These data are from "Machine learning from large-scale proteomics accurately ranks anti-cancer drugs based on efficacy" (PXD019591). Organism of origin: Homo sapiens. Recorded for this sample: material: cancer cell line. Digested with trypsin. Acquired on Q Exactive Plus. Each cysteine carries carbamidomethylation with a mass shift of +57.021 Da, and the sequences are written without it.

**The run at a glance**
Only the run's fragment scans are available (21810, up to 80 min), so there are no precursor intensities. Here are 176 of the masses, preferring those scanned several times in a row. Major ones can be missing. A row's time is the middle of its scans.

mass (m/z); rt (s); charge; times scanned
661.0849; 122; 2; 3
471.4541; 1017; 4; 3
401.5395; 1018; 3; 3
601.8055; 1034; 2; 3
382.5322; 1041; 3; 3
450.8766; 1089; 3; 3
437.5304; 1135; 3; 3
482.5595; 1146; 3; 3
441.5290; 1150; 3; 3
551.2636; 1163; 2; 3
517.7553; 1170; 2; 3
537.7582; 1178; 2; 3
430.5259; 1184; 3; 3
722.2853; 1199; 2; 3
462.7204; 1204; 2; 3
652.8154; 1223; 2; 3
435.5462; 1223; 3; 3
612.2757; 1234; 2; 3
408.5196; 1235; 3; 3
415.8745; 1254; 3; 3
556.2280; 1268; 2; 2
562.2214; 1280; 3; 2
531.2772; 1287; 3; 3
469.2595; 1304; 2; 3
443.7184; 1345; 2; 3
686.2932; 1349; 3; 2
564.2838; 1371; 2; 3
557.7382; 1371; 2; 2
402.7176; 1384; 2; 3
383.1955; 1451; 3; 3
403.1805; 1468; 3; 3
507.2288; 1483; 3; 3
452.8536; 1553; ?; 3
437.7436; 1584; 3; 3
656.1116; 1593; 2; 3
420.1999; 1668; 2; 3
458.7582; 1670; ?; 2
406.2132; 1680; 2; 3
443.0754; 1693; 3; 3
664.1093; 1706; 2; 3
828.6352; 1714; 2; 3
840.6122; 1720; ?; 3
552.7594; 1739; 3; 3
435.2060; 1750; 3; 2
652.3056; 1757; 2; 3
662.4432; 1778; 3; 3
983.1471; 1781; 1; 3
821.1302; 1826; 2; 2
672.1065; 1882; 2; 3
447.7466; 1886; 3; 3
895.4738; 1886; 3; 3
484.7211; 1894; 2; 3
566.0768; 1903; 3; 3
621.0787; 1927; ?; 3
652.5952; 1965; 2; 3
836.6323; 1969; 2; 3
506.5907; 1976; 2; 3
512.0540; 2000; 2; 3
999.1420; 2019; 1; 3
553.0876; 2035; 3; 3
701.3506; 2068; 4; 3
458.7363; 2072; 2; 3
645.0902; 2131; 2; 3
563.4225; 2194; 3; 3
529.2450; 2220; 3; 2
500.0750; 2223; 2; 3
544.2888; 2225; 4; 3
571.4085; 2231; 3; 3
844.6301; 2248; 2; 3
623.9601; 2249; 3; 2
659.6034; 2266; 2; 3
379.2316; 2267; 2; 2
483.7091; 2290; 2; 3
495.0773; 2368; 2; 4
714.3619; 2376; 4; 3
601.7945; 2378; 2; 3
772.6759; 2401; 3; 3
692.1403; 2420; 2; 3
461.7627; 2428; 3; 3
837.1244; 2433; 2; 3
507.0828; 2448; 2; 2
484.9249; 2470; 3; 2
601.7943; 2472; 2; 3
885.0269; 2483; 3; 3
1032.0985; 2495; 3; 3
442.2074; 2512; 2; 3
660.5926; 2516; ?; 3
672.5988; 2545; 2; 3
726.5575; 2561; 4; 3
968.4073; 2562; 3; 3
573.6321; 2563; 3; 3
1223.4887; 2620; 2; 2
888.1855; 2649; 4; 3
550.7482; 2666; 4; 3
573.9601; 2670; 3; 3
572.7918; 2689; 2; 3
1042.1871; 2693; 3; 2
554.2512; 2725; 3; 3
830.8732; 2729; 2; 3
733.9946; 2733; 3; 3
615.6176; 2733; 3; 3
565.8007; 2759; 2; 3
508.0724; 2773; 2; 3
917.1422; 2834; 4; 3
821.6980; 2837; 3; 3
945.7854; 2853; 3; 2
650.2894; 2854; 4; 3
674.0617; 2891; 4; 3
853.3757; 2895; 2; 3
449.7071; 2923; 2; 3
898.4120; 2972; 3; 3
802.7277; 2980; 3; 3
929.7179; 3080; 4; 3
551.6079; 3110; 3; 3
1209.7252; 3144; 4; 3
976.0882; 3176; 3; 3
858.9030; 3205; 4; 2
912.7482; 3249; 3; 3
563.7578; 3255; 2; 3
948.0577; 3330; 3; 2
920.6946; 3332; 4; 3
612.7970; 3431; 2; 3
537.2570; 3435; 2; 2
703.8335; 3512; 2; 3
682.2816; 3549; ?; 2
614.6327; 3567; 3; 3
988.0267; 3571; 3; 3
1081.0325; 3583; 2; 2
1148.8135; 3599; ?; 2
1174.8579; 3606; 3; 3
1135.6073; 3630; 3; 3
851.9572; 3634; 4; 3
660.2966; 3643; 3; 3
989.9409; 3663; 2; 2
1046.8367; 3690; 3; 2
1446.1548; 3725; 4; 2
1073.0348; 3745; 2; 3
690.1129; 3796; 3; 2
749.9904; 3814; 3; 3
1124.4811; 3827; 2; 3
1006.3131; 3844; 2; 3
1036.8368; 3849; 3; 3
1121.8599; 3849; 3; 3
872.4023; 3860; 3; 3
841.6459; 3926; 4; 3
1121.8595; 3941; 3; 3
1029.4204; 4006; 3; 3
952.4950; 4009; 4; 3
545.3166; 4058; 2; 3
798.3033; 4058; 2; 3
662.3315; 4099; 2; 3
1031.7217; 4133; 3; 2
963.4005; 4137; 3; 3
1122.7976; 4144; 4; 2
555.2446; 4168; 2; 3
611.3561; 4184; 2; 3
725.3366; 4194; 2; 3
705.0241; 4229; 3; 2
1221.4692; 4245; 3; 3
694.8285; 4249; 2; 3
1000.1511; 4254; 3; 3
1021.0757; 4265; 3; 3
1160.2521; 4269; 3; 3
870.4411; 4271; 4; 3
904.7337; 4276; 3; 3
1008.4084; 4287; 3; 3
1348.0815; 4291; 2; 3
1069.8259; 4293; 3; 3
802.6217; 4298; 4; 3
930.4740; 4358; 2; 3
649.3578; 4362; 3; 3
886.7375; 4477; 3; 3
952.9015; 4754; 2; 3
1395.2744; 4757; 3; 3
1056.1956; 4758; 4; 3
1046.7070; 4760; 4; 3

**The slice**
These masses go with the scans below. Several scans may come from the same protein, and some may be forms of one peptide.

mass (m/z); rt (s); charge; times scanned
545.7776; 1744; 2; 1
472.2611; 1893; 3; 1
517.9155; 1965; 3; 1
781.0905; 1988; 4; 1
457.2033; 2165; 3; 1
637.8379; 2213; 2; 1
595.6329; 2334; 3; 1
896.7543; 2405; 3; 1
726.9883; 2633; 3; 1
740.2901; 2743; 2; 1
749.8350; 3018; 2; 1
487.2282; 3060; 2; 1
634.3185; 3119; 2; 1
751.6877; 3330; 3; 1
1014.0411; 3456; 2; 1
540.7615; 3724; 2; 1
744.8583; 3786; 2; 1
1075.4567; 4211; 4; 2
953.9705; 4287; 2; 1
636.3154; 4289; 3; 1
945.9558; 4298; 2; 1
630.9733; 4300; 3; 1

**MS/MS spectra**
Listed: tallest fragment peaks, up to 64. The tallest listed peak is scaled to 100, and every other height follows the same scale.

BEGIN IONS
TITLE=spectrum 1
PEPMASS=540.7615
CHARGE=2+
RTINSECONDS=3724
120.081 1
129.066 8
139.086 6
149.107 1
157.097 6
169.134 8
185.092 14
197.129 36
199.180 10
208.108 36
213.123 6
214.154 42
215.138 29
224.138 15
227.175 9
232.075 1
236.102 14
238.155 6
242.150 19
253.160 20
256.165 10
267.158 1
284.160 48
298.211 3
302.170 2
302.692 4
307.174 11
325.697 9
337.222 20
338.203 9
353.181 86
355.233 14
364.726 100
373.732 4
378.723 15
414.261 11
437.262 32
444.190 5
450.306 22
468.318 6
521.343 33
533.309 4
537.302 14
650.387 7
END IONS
Best match: QILIACS[Phospho]PV, 0.99
Source protein: Deoxynucleotidyltransferase terminal-interacting protein 2 (DNTTIP2, Q5QJE6)
Ion assignments:
197.129: y2-H2O
214.154: a2
215.138: y2
224.138: b2-H2O
242.150: b2
284.160: y3-H3PO4
298.211: internal-LIA
337.222: b3-H2O
338.203: b3-NH3
355.233: b3
444.190: y4-H3PO4
450.306: b4-H2O
468.318: b4
521.343: b5-H2O

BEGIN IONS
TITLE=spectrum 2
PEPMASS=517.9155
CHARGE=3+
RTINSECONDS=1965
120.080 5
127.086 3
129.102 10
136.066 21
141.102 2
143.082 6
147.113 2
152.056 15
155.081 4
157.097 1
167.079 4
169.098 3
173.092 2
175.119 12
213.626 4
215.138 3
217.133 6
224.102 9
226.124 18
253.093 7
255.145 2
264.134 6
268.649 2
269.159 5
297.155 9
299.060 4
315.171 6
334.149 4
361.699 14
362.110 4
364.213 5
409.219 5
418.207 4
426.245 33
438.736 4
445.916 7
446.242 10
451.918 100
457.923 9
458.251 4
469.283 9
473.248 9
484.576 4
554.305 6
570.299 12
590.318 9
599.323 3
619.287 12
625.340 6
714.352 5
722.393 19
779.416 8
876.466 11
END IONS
Best match: AATAPPS[Phospho]PGPAQPGPR, 0.99
Source protein: Sterile alpha motif domain-containing protein 1 (SAMD1, Q6SPF0)
Ion assignments:
143.082: b2
175.119: y1
213.626: y4(2+)
255.145: y2-NH3
297.155: b4-H2O
361.699: y7(2+)
362.110: internal-PPS[Phospho]
409.219: y4-NH3
426.245: y4
438.736: y9(2+)
473.248: y10-H3PO4(2+)
554.305: y5
570.299: y12-H3PO4(2+)
619.287: y12(2+)
625.340: y6
722.393: y7
779.416: y8
876.466: y9

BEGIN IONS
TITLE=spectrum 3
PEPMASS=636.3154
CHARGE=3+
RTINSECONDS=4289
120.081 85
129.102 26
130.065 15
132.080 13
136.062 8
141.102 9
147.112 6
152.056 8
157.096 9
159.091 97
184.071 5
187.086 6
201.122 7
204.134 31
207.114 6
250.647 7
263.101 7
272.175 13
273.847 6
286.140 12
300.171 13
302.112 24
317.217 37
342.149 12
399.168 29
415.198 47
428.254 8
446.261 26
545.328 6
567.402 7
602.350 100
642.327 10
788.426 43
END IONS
Best match: IWDINSFDQWGVELGK, 0.99
Source protein: Glucose-6-phosphate isomerase (GPI, P06744)
Ion assignments:
120.081: Imm-F
129.102: y1-H2O
147.112: y1
157.096: internal-GV
159.091: Imm-W
204.134: y2
263.101: internal-FD
272.175: a2
286.140: internal-GVE
300.171: b2
302.112: internal-WD
317.217: y3
415.198: b3
428.254: y4-H2O
446.261: y4
545.328: y5
602.350: y6
642.327: b5
788.426: y7

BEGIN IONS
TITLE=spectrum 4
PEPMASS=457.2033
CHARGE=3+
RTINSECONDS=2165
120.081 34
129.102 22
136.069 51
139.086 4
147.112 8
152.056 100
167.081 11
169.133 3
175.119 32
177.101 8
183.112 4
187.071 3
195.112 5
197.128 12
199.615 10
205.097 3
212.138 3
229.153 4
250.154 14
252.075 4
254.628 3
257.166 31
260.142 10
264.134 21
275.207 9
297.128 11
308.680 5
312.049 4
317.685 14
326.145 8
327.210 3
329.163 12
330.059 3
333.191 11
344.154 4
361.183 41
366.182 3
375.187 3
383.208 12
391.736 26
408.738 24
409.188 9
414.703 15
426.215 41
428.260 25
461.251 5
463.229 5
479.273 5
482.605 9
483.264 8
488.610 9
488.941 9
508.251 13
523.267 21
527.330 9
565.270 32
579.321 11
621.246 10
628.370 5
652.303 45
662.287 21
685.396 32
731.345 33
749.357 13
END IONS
Best match: KMS[Phospho]PPPSGFGER, 0.99
Source protein: Isoform 2 of Ribonucleoprotein PTB-binding 1 (RAVER1, Q8IY67-2)
Ion assignments:
120.081: Imm-F
175.119: y1
254.628: y4(2+)
260.142: b2
329.163: b3-H3PO4
344.154: y3-NH3
361.183: y3
414.703: y8-H2O(2+)
426.215: b4-H3PO4
463.229: y9-H2O(2+)
508.251: y4
523.267: b5-H3PO4
565.270: y5
621.246: b5
652.303: y6
731.345: y7-H2O
749.357: y7

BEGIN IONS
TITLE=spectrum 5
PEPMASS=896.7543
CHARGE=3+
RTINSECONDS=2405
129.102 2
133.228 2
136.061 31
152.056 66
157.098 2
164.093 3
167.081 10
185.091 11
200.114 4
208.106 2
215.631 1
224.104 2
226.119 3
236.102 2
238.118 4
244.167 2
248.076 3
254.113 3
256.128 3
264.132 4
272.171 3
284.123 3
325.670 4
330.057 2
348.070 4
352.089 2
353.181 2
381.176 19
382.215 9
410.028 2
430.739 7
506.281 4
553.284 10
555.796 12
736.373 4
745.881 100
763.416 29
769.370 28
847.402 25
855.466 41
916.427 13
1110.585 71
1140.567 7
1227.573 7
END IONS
Best match: unidentified

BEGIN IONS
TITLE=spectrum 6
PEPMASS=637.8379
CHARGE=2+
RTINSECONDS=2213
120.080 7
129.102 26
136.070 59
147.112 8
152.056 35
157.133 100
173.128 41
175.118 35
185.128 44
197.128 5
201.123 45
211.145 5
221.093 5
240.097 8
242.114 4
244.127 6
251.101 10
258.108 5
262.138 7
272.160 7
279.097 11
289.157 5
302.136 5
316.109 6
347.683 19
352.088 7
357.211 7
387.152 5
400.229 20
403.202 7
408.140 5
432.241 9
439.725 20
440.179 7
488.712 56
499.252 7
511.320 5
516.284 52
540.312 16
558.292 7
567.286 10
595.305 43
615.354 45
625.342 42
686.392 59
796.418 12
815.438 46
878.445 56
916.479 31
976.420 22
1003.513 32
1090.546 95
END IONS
Best match: AISSTEAVLNNR, 0.99
Source protein: RNA-binding protein 26 (RBM26, Q5T8P6) (or a close relative)
Ion assignments:
157.133: a2
173.128: internal-IS-CO
175.118: y1
185.128: b2
201.123: internal-IS
272.160: b3
289.157: y2
302.136: internal-TEA
403.202: y3
516.284: y4
615.354: y5
686.392: y6
815.438: y7
916.479: y8
1003.513: y9
1090.546: y10

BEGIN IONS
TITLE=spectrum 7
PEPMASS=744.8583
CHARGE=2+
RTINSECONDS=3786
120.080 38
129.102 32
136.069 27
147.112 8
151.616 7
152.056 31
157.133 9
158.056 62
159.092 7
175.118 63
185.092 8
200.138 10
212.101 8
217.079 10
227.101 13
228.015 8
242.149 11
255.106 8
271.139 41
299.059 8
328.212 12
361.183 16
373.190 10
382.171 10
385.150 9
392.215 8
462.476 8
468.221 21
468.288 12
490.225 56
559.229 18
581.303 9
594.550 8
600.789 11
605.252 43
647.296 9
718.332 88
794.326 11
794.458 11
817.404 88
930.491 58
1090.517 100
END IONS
Best match: [Carbamyl]-NLQCLVIDEADR, 0.90
Source protein: ATP-dependent RNA helicase DDX18 (DDX18, Q9NVP1)
Ion assignments:
158.056: b1
175.118: y1
242.149: internal-LQ
271.139: b2
361.183: y3
373.190: internal-CLV
382.171: b3-NH3
490.225: y4
559.229: b4
600.789: y10-H2O(2+)
605.252: y5
718.332: y6
817.404: y7
930.491: y8
1090.517: y9

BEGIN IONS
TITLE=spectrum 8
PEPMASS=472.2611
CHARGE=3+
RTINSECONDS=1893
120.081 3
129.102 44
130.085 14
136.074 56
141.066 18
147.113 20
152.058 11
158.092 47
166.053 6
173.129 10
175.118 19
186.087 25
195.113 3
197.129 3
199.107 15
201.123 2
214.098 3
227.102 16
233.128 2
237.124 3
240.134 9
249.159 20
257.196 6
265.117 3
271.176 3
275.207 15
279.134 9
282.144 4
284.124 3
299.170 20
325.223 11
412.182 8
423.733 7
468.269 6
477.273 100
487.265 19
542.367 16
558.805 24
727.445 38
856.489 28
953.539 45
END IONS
Best match: NALYPEGQAPVKK, 0.99
Source protein: Transgelin-2 (TAGLN2, P37802)
Ion assignments:
129.102: y1-H2O
130.085: y1-NH3
136.074: Imm-Y
147.113: y1
158.092: a2
186.087: b2
197.129: internal-PV
199.107: internal-PE-CO
227.102: internal-PE
257.196: y2-H2O
271.176: a3
275.207: y2
282.144: b3-NH3
284.124: internal-PEG
299.170: b3
325.223: internal-PVK
412.182: internal-PEGQ
468.269: y9-H2O(2+)
477.273: y9(2+)
542.367: y5
558.805: y10(2+)
727.445: y7
856.489: y8
953.539: y9

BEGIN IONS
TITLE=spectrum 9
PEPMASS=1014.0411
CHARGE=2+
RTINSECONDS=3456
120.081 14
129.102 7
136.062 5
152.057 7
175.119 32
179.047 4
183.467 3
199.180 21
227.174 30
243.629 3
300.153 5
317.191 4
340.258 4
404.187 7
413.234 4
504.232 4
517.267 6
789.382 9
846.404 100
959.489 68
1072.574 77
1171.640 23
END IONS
Best match: LLIADDNTVIIGSANINDR, 0.99
Source protein: Phospholipase D1 (PLD1, Q13393)
Ion assignments:
175.119: y1
199.180: a2
227.174: b2
300.153: internal-IAD
340.258: b3
404.187: y3
517.267: y4
789.382: y7
846.404: y8
959.489: y9
1072.574: y10
1171.640: y11

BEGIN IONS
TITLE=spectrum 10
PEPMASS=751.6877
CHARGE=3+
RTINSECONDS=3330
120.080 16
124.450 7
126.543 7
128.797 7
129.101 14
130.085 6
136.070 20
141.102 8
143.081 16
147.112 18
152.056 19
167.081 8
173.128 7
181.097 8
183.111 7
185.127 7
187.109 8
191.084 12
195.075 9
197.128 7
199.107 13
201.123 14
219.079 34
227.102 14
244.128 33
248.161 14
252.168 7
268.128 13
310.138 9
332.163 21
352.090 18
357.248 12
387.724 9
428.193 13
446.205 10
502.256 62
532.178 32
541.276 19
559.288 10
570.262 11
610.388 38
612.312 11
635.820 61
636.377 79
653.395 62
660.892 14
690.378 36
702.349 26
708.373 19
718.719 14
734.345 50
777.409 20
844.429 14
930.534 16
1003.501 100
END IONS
Best match: AATMALAAPSS[Phospho]PTPESPTMLTK, 0.75 or AATMALAAPS[Phospho]SPTPESPTMLTK, 0.10 or AATMALAAPSSPT[Phospho]PESPTMLTK, 0.10
Source protein: Inner centromere protein (INCENP, Q9NQS7)
Ion assignments (best match):
129.101: y1-H2O
130.085: y1-NH3
143.081: b2
147.112: y1
244.128: b3
248.161: y2
352.090: internal-PSS[Phospho]
428.193: b5-H2O
446.205: b5
502.256: y9(2+)
541.276: b6-H2O
559.288: b6
612.312: b7-H2O
635.820: y12-H3PO4(2+)
690.378: y6
777.409: y7
1003.501: y9

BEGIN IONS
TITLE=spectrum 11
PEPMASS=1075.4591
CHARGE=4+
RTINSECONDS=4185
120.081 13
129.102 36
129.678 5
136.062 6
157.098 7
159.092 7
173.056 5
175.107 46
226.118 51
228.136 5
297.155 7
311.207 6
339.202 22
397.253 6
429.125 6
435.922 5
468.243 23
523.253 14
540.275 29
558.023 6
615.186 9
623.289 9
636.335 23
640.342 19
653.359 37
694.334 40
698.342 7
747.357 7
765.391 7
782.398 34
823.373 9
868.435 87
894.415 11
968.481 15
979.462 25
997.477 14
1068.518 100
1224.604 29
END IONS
Best match: LSNPQIEWQNS[Phospho]TIDSEDGEQFDNMTDGVAEPMHGSLAGV, 0.30 or LSNPQIEWQNSTIDS[Phospho]EDGEQFDNMTDGVAEPMHGSLAGV, 0.30 or LSNPQIEWQNST[Phospho]IDSEDGEQFDNMTDGVAEPMHGSLAGV, 0.15 or LSNPQIEWQNSTIDSEDGEQFDNMT[Phospho]DGVAEPMHGSLAGV, 0.10
Source protein: Activity-dependent neuroprotector homeobox protein (ADNP, Q9H2P0)
Ion assignments (best match):
120.081: Imm-F
157.098: y2-H2O
159.092: Imm-W
173.056: internal-DG
175.107: y2
226.118: internal-PQ
297.155: b3-H2O
339.202: internal-PQI
468.243: internal-PQIE
523.253: b5-NH3
540.275: b5
636.335: b6-NH3
640.342: y7
653.359: b6
782.398: b7
868.435: y9
968.481: b8
979.462: y10-H2O
997.477: y10
1068.518: y11
1224.604: y13

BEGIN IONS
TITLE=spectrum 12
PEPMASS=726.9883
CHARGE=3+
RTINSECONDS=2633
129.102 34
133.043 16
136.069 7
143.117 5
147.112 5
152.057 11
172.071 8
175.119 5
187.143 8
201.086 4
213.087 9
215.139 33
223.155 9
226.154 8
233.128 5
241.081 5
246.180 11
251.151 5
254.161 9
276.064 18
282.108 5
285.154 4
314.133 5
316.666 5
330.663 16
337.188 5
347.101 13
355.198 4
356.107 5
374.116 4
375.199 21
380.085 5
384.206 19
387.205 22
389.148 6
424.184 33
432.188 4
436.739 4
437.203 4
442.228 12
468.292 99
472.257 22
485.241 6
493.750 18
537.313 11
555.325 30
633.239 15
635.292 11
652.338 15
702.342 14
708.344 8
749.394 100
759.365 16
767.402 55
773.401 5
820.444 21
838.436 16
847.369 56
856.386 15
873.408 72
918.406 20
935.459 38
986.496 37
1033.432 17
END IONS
Best match: KPESPYGNLCDAPDS[Phospho]PRPV, 0.99
Source protein: A-kinase anchor protein 11 (AKAP11, Q9UKA4)
Ion assignments:
133.043: Imm-C(cam)
172.071: internal-GN
213.087: internal-PD
215.139: y2
226.154: b2
254.161: internal-PR
276.064: internal-CD
285.154: internal-GNL
314.133: internal-PES
337.188: b3-H2O
347.101: internal-CDA
355.198: b3
375.199: y7-H3PO4(2+)
380.085: internal-PDS[Phospho]
389.148: internal-LCD
424.184: y7(2+)
432.188: internal-PYGN
437.203: b8(2+)
442.228: b4
468.292: y4
485.241: b9-NH3(2+)
493.750: b9(2+)
537.313: y5-H3PO4
633.239: internal-PDS[Phospho]PR
635.292: y5
652.338: y6-H3PO4
702.342: b6
749.394: y7-H3PO4
759.365: b7
847.369: y7
856.386: b8-NH3
873.408: b8
918.406: y8
935.459: y9-H3PO4
986.496: b9
1033.432: y9

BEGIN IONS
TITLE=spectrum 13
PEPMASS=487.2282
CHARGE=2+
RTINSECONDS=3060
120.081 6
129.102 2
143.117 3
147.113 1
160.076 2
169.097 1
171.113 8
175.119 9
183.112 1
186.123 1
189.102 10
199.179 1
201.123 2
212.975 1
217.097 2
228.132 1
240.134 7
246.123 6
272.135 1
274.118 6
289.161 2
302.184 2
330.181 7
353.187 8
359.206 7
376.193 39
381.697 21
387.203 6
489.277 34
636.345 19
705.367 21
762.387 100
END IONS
Best match: IGS[Phospho]FLSNR, 0.99
Source protein: Centrosomal protein 43 (CEP43, O95684)
Ion assignments:
120.081: Imm-F
143.117: a2
171.113: b2
175.119: y1
183.112: internal-LS-H2O
201.123: internal-LS
240.134: b3-H3PO4
272.135: y2-NH3
289.161: y2
353.187: y6-H3PO4(2+)
376.193: y3
381.697: y7-H3PO4(2+)
387.203: b4-H3PO4
489.277: y4
636.345: y5
705.367: y6-H3PO4
762.387: y7-H3PO4

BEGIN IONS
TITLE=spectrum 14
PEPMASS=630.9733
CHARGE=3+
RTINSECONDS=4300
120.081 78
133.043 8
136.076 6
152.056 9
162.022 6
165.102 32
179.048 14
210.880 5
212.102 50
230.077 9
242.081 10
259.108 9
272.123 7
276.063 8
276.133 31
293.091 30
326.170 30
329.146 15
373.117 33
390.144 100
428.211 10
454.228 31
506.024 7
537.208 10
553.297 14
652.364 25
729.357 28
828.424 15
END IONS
Best match: FQPLDQVVVDNVFPNC, 0.90
Source protein: Ribonuclease H2 subunit B (RNASEH2B, Q5TBB1)
Ion assignments:
120.081: Imm-F
133.043: Imm-C(cam)
179.048: y1
212.102: internal-PN
230.077: internal-DN
259.108: b2-NH3
276.063: y2-NH3
276.133: b2
293.091: y2
326.170: internal-PLD
329.146: internal-VDN
373.117: y3-NH3
390.144: y3
428.211: internal-VVDN
454.228: internal-QPLD
537.208: y4
553.297: internal-PLDQV
652.364: internal-PLDQVV
729.357: b6
828.424: b7

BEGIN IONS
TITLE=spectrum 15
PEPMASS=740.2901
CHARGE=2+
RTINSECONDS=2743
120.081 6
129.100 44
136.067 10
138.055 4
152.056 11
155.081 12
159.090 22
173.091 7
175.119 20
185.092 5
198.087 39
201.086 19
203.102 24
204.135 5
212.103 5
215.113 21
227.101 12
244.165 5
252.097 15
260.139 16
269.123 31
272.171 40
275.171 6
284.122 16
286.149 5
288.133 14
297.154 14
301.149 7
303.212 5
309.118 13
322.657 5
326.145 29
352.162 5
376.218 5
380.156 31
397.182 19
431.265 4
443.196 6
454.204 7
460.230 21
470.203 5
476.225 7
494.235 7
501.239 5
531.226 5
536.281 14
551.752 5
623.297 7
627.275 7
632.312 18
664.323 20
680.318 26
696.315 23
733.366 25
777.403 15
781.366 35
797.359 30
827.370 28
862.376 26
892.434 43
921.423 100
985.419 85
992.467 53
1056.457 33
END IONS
Best match: GAS[Phospho]QAGM[Oxidation]TGYGMPR, 0.99
Source protein: Transgelin-2 (TAGLN2, P37802) (or a close relative)
Ion assignments:
175.119: y1
198.087: b3-H3PO4
272.171: y2
326.145: b4-H3PO4
397.182: b5-H3PO4
454.204: b6-H3PO4
460.230: y4
623.297: y5
627.275: y12-H3PO4(2+)
680.318: y6
781.366: y7
921.423: y9-CH4SO
985.419: y9
992.467: y10-CH4SO
1056.457: y10

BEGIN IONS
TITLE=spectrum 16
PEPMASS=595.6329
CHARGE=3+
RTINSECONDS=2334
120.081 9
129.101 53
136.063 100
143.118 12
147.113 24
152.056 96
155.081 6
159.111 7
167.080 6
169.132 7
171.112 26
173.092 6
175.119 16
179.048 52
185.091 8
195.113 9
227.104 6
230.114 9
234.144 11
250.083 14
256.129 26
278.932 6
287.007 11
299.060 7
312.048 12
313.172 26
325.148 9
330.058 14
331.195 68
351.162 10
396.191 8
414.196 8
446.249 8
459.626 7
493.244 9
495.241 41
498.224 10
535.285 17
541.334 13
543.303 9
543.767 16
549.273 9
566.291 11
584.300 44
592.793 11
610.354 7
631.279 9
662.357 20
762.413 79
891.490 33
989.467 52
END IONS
Best match: VATSTAAPPPPSS[Phospho]PLPSK, 0.90 or VATSTAAPPPPS[Phospho]SPLPSK, 0.10
Source protein: Ubiquitin-associated protein 2-like (UBAP2L, Q14157)
Ion assignments (best match):
129.101: y1-H2O
143.118: a2
147.113: y1
171.112: b2
234.144: y2
331.195: y3
446.249: y9-H3PO4(2+)
495.241: y9(2+)
541.334: y5
543.303: y11-H3PO4(2+)
543.767: y10(2+)
584.300: b7-H2O
610.354: y6-H3PO4
891.490: y9-H3PO4
989.467: y9

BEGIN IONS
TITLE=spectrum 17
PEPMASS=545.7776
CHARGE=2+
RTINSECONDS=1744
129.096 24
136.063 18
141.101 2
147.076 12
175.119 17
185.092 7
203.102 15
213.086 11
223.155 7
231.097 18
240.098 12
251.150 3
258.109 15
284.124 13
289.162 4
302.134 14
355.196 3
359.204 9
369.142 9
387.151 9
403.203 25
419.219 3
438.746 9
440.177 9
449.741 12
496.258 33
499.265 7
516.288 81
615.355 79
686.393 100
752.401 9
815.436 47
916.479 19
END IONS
Compared with scan 6, this peptide measures about 184.12 Da lighter. The peaks in common include that scan's y1, y2, y3, y4, y5, y6, y7 and y8.
Best match: SSTEAVLNNR, 0.99
Source protein: RNA-binding protein 26 (RBM26, Q5T8P6) (or a close relative)
Ion assignments:
147.076: a2
175.119: y1
203.102: internal-TE-CO
213.086: internal-TE-H2O
231.097: internal-TE
258.109: b3-H2O
284.124: internal-TEA-H2O
289.162: y2
302.134: internal-TEA
387.151: b4-H2O
403.203: y3
449.741: y8-H2O(2+)
499.265: y4-NH3
516.288: y4
615.355: y5
686.393: y6
815.436: y7
916.479: y8

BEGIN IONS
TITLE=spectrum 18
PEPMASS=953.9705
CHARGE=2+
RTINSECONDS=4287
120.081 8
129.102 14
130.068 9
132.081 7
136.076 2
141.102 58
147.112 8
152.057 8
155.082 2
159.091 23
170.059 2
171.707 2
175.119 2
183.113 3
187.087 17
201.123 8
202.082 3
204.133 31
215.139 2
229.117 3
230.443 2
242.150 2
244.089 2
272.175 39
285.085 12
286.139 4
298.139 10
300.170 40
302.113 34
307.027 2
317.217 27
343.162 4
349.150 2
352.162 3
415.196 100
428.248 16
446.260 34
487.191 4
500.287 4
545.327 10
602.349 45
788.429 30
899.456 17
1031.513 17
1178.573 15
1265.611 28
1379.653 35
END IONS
Same neutral mass as scan 3, in a different charge state and at about the same time. The peaks in common include that scan's b3, y1, y2, y3, y4, y5, y6 and y7.
Best match: IWDINSFDQWGVELGK, 0.99
Source protein: Glucose-6-phosphate isomerase (GPI, P06744)
Ion assignments:
120.081: Imm-F
129.102: y1-H2O
147.112: y1
159.091: Imm-W
201.123: internal-DI-CO
202.082: internal-NS
204.133: y2
229.117: internal-DI
272.175: a2
286.139: internal-GVE
300.170: b2
302.113: internal-WD
317.217: y3
343.162: internal-DIN
349.150: internal-NSF
415.196: b3
428.248: y4-H2O
446.260: y4
487.191: internal-DQWG
545.327: y5
602.349: y6
788.429: y7
899.456: y8-NH3
1031.513: y9
1178.573: y10
1265.611: y11
1379.653: y12

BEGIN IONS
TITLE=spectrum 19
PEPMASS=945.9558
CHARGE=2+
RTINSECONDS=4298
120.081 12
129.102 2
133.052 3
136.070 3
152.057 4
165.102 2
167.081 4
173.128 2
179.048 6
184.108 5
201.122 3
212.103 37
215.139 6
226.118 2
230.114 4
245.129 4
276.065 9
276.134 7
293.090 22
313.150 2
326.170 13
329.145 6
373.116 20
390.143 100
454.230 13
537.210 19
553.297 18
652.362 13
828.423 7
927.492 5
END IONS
The same neutral mass as scan 14, at another charge and at about the same time. Shared peaks include that scan's b2, b7, y1, y2, y3 and y4.
Best match: FQPLDQVVVDNVFPNC, 0.90
Source protein: Ribonuclease H2 subunit B (RNASEH2B, Q5TBB1)
Ion assignments:
120.081: Imm-F
179.048: y1
184.108: internal-PN-CO
212.103: internal-PN
226.118: internal-QP
245.129: internal-FP
276.065: y2-NH3
276.134: b2
293.090: y2
326.170: internal-PLD
329.145: internal-VDN
373.116: y3-NH3
390.143: y3
454.230: internal-QPLD
537.210: y4
553.297: internal-PLDQV
652.362: internal-PLDQVV
828.423: b7
927.492: b8

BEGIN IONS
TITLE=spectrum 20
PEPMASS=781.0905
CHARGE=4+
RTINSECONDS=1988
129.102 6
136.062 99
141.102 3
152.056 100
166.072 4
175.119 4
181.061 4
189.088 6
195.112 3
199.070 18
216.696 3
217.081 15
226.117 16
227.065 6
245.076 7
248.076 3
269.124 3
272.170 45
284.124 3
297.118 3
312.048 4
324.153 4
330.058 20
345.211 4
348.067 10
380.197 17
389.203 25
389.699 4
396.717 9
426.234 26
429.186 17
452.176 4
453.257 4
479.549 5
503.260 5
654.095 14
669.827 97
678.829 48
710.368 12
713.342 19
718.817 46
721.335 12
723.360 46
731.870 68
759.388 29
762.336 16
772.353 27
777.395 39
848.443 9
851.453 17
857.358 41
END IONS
Best match: EDPQARPLEGSSSEDSPPEGQAPPSHS[Phospho]PR, 0.50 or EDPQARPLEGSSSEDSPPEGQAPPS[Phospho]HSPR, 0.10
Source protein: General transcription factor 3C polypeptide 1 (GTF3C1, Q12789), if the peptide is right
Ion assignments (best match):
175.119: y1
217.081: a2
227.065: b2-H2O
245.076: b2
272.170: y2
284.124: internal-PEG
324.153: internal-PPE
380.197: y7-H3PO4(2+)
429.186: y7(2+)
452.176: b4-H2O
453.257: internal-PQAR
479.549: y13(3+)
669.827: y13-H3PO4(2+)
713.342: y14-H3PO4(2+)
718.817: y13(2+)
759.388: y7-H3PO4
762.336: y14(2+)
857.358: y7

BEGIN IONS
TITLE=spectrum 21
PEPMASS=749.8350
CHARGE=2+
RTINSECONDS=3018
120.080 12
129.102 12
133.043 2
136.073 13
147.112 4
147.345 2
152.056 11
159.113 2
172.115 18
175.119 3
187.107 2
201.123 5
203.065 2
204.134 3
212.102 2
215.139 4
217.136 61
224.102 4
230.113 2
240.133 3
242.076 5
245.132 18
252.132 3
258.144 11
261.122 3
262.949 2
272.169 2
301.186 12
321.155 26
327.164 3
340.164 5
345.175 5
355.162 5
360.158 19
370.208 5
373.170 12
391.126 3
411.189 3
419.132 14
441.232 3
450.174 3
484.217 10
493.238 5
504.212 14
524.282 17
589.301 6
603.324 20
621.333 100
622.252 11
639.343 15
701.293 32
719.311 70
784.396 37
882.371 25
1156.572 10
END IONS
Best match: MLDSGIYPPGS[Phospho]PGK, 0.99
Source protein: SNARE-associated protein Snapin (SNAPIN, O95295)
Ion assignments:
129.102: y1-H2O
147.112: y1
187.107: y2-NH3
203.065: internal-DS
204.134: y2
217.136: a2
240.133: internal-SGI-H2O
245.132: b2
252.132: internal-PPG
258.144: internal-SGI
261.122: internal-YP
301.186: y3
360.158: b3
370.208: y4-H3PO4
373.170: internal-LDSG
419.132: internal-PPGS[Phospho]
450.174: y4-H2O
504.212: b5
524.282: y6-H3PO4
621.333: y7-H3PO4
622.252: y6
719.311: y7
784.396: y8-H3PO4
882.371: y8
1156.572: y12-H3PO4

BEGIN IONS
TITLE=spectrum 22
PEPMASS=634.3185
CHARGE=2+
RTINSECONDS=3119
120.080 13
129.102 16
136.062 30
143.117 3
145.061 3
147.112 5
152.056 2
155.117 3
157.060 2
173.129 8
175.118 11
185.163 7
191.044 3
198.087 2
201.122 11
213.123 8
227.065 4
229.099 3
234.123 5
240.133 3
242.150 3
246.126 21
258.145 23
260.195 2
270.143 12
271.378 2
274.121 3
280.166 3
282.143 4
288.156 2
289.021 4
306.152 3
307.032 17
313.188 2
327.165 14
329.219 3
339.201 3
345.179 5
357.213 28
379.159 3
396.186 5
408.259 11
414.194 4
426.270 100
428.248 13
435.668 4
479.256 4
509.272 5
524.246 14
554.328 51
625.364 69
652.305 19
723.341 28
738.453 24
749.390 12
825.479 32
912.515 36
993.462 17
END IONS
Best match: SGLSSLAGAPS[Phospho]LK, 0.99
Source protein: Centrosomal protein 43 (CEP43, O95684)
Ion assignments:
129.102: y1-H2O
145.061: b2
147.112: y1
173.129: internal-LS-CO
201.122: internal-LS
240.133: b3-H2O
242.150: internal-LAG
258.145: b3
260.195: y2
270.143: internal-LSS-H2O
288.156: internal-LSS
313.188: y7-H3PO4(2+)
327.165: b4-H2O
329.219: y3-H3PO4
345.179: b4
414.194: b5-H2O
426.270: y4-H3PO4
524.246: y4
554.328: y6-H3PO4
625.364: y7-H3PO4
652.305: y6
723.341: y7
738.453: y8-H3PO4
825.479: y9-H3PO4
912.515: y10-H3PO4
993.462: y10-NH3

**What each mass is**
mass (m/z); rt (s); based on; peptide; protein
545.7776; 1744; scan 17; SSTEAVLNNR; RBM26 (or a close relative)
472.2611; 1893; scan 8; NALYPEGQAPVKK; TAGLN2
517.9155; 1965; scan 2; AATAPPS[Phospho]PGPAQPGPR; SAMD1
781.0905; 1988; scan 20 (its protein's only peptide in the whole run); EDPQARPLEGSSSEDSPPEGQAPPSHS[Phospho]PR (only a guess); GTF3C1, if the peptide is right (rests on one peptide)
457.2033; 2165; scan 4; KMS[Phospho]PPPSGFGER; RAVER1
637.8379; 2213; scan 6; AISSTEAVLNNR; RBM26 (or a close relative)
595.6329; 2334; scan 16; VATSTAAPPPPSS[Phospho]PLPSK (site uncertain); UBAP2L
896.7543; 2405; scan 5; no label; -
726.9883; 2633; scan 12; KPESPYGNLCDAPDS[Phospho]PRPV; AKAP11
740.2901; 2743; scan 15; GAS[Phospho]QAGM[Oxidation]TGYGMPR; TAGLN2 (or a close relative)
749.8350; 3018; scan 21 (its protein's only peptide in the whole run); MLDSGIYPPGS[Phospho]PGK; SNAPIN (rests on one peptide)
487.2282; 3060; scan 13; IGS[Phospho]FLSNR; CEP43
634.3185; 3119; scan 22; SGLSSLAGAPS[Phospho]LK; CEP43
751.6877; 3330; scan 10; AATMALAAPSS[Phospho]PTPESPTMLTK (site uncertain); INCENP
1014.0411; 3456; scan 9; LLIADDNTVIIGSANINDR; PLD1
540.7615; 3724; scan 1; QILIACS[Phospho]PV; DNTTIP2
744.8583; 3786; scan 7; [Carbamyl]-NLQCLVIDEADR; DDX18
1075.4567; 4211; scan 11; LSNPQIEWQNS[Phospho]TIDSEDGEQFDNMTDGVAEPMHGSLAGV (site uncertain); ADNP
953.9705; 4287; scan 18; IWDINSFDQWGVELGK; GPI
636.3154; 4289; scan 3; IWDINSFDQWGVELGK; GPI
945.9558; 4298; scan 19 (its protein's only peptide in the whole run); FQPLDQVVVDNVFPNC; RNASEH2B (rests on one peptide)
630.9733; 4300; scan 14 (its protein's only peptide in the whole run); FQPLDQVVVDNVFPNC; RNASEH2B (rests on one peptide)

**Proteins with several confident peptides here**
- Scans 6 and 17: 2 peptides of RNA-binding protein 26 (RBM26, Q5T8P6). These scans cover residues 586-597 of its 1007 residues. Each could also come from a close relative.
- Scans 8 and 15: 2 peptides of Transgelin-2 (TAGLN2, P37802). These scans cover residues 67-79 and 183-196 of its 199 residues. 1 of the peptides could also come from a close relative.
- Scans 13 and 22: 2 peptides of Centrosomal protein 43 (CEP43, O95684). These scans cover residues 226-233 and 291-303 of its 399 residues.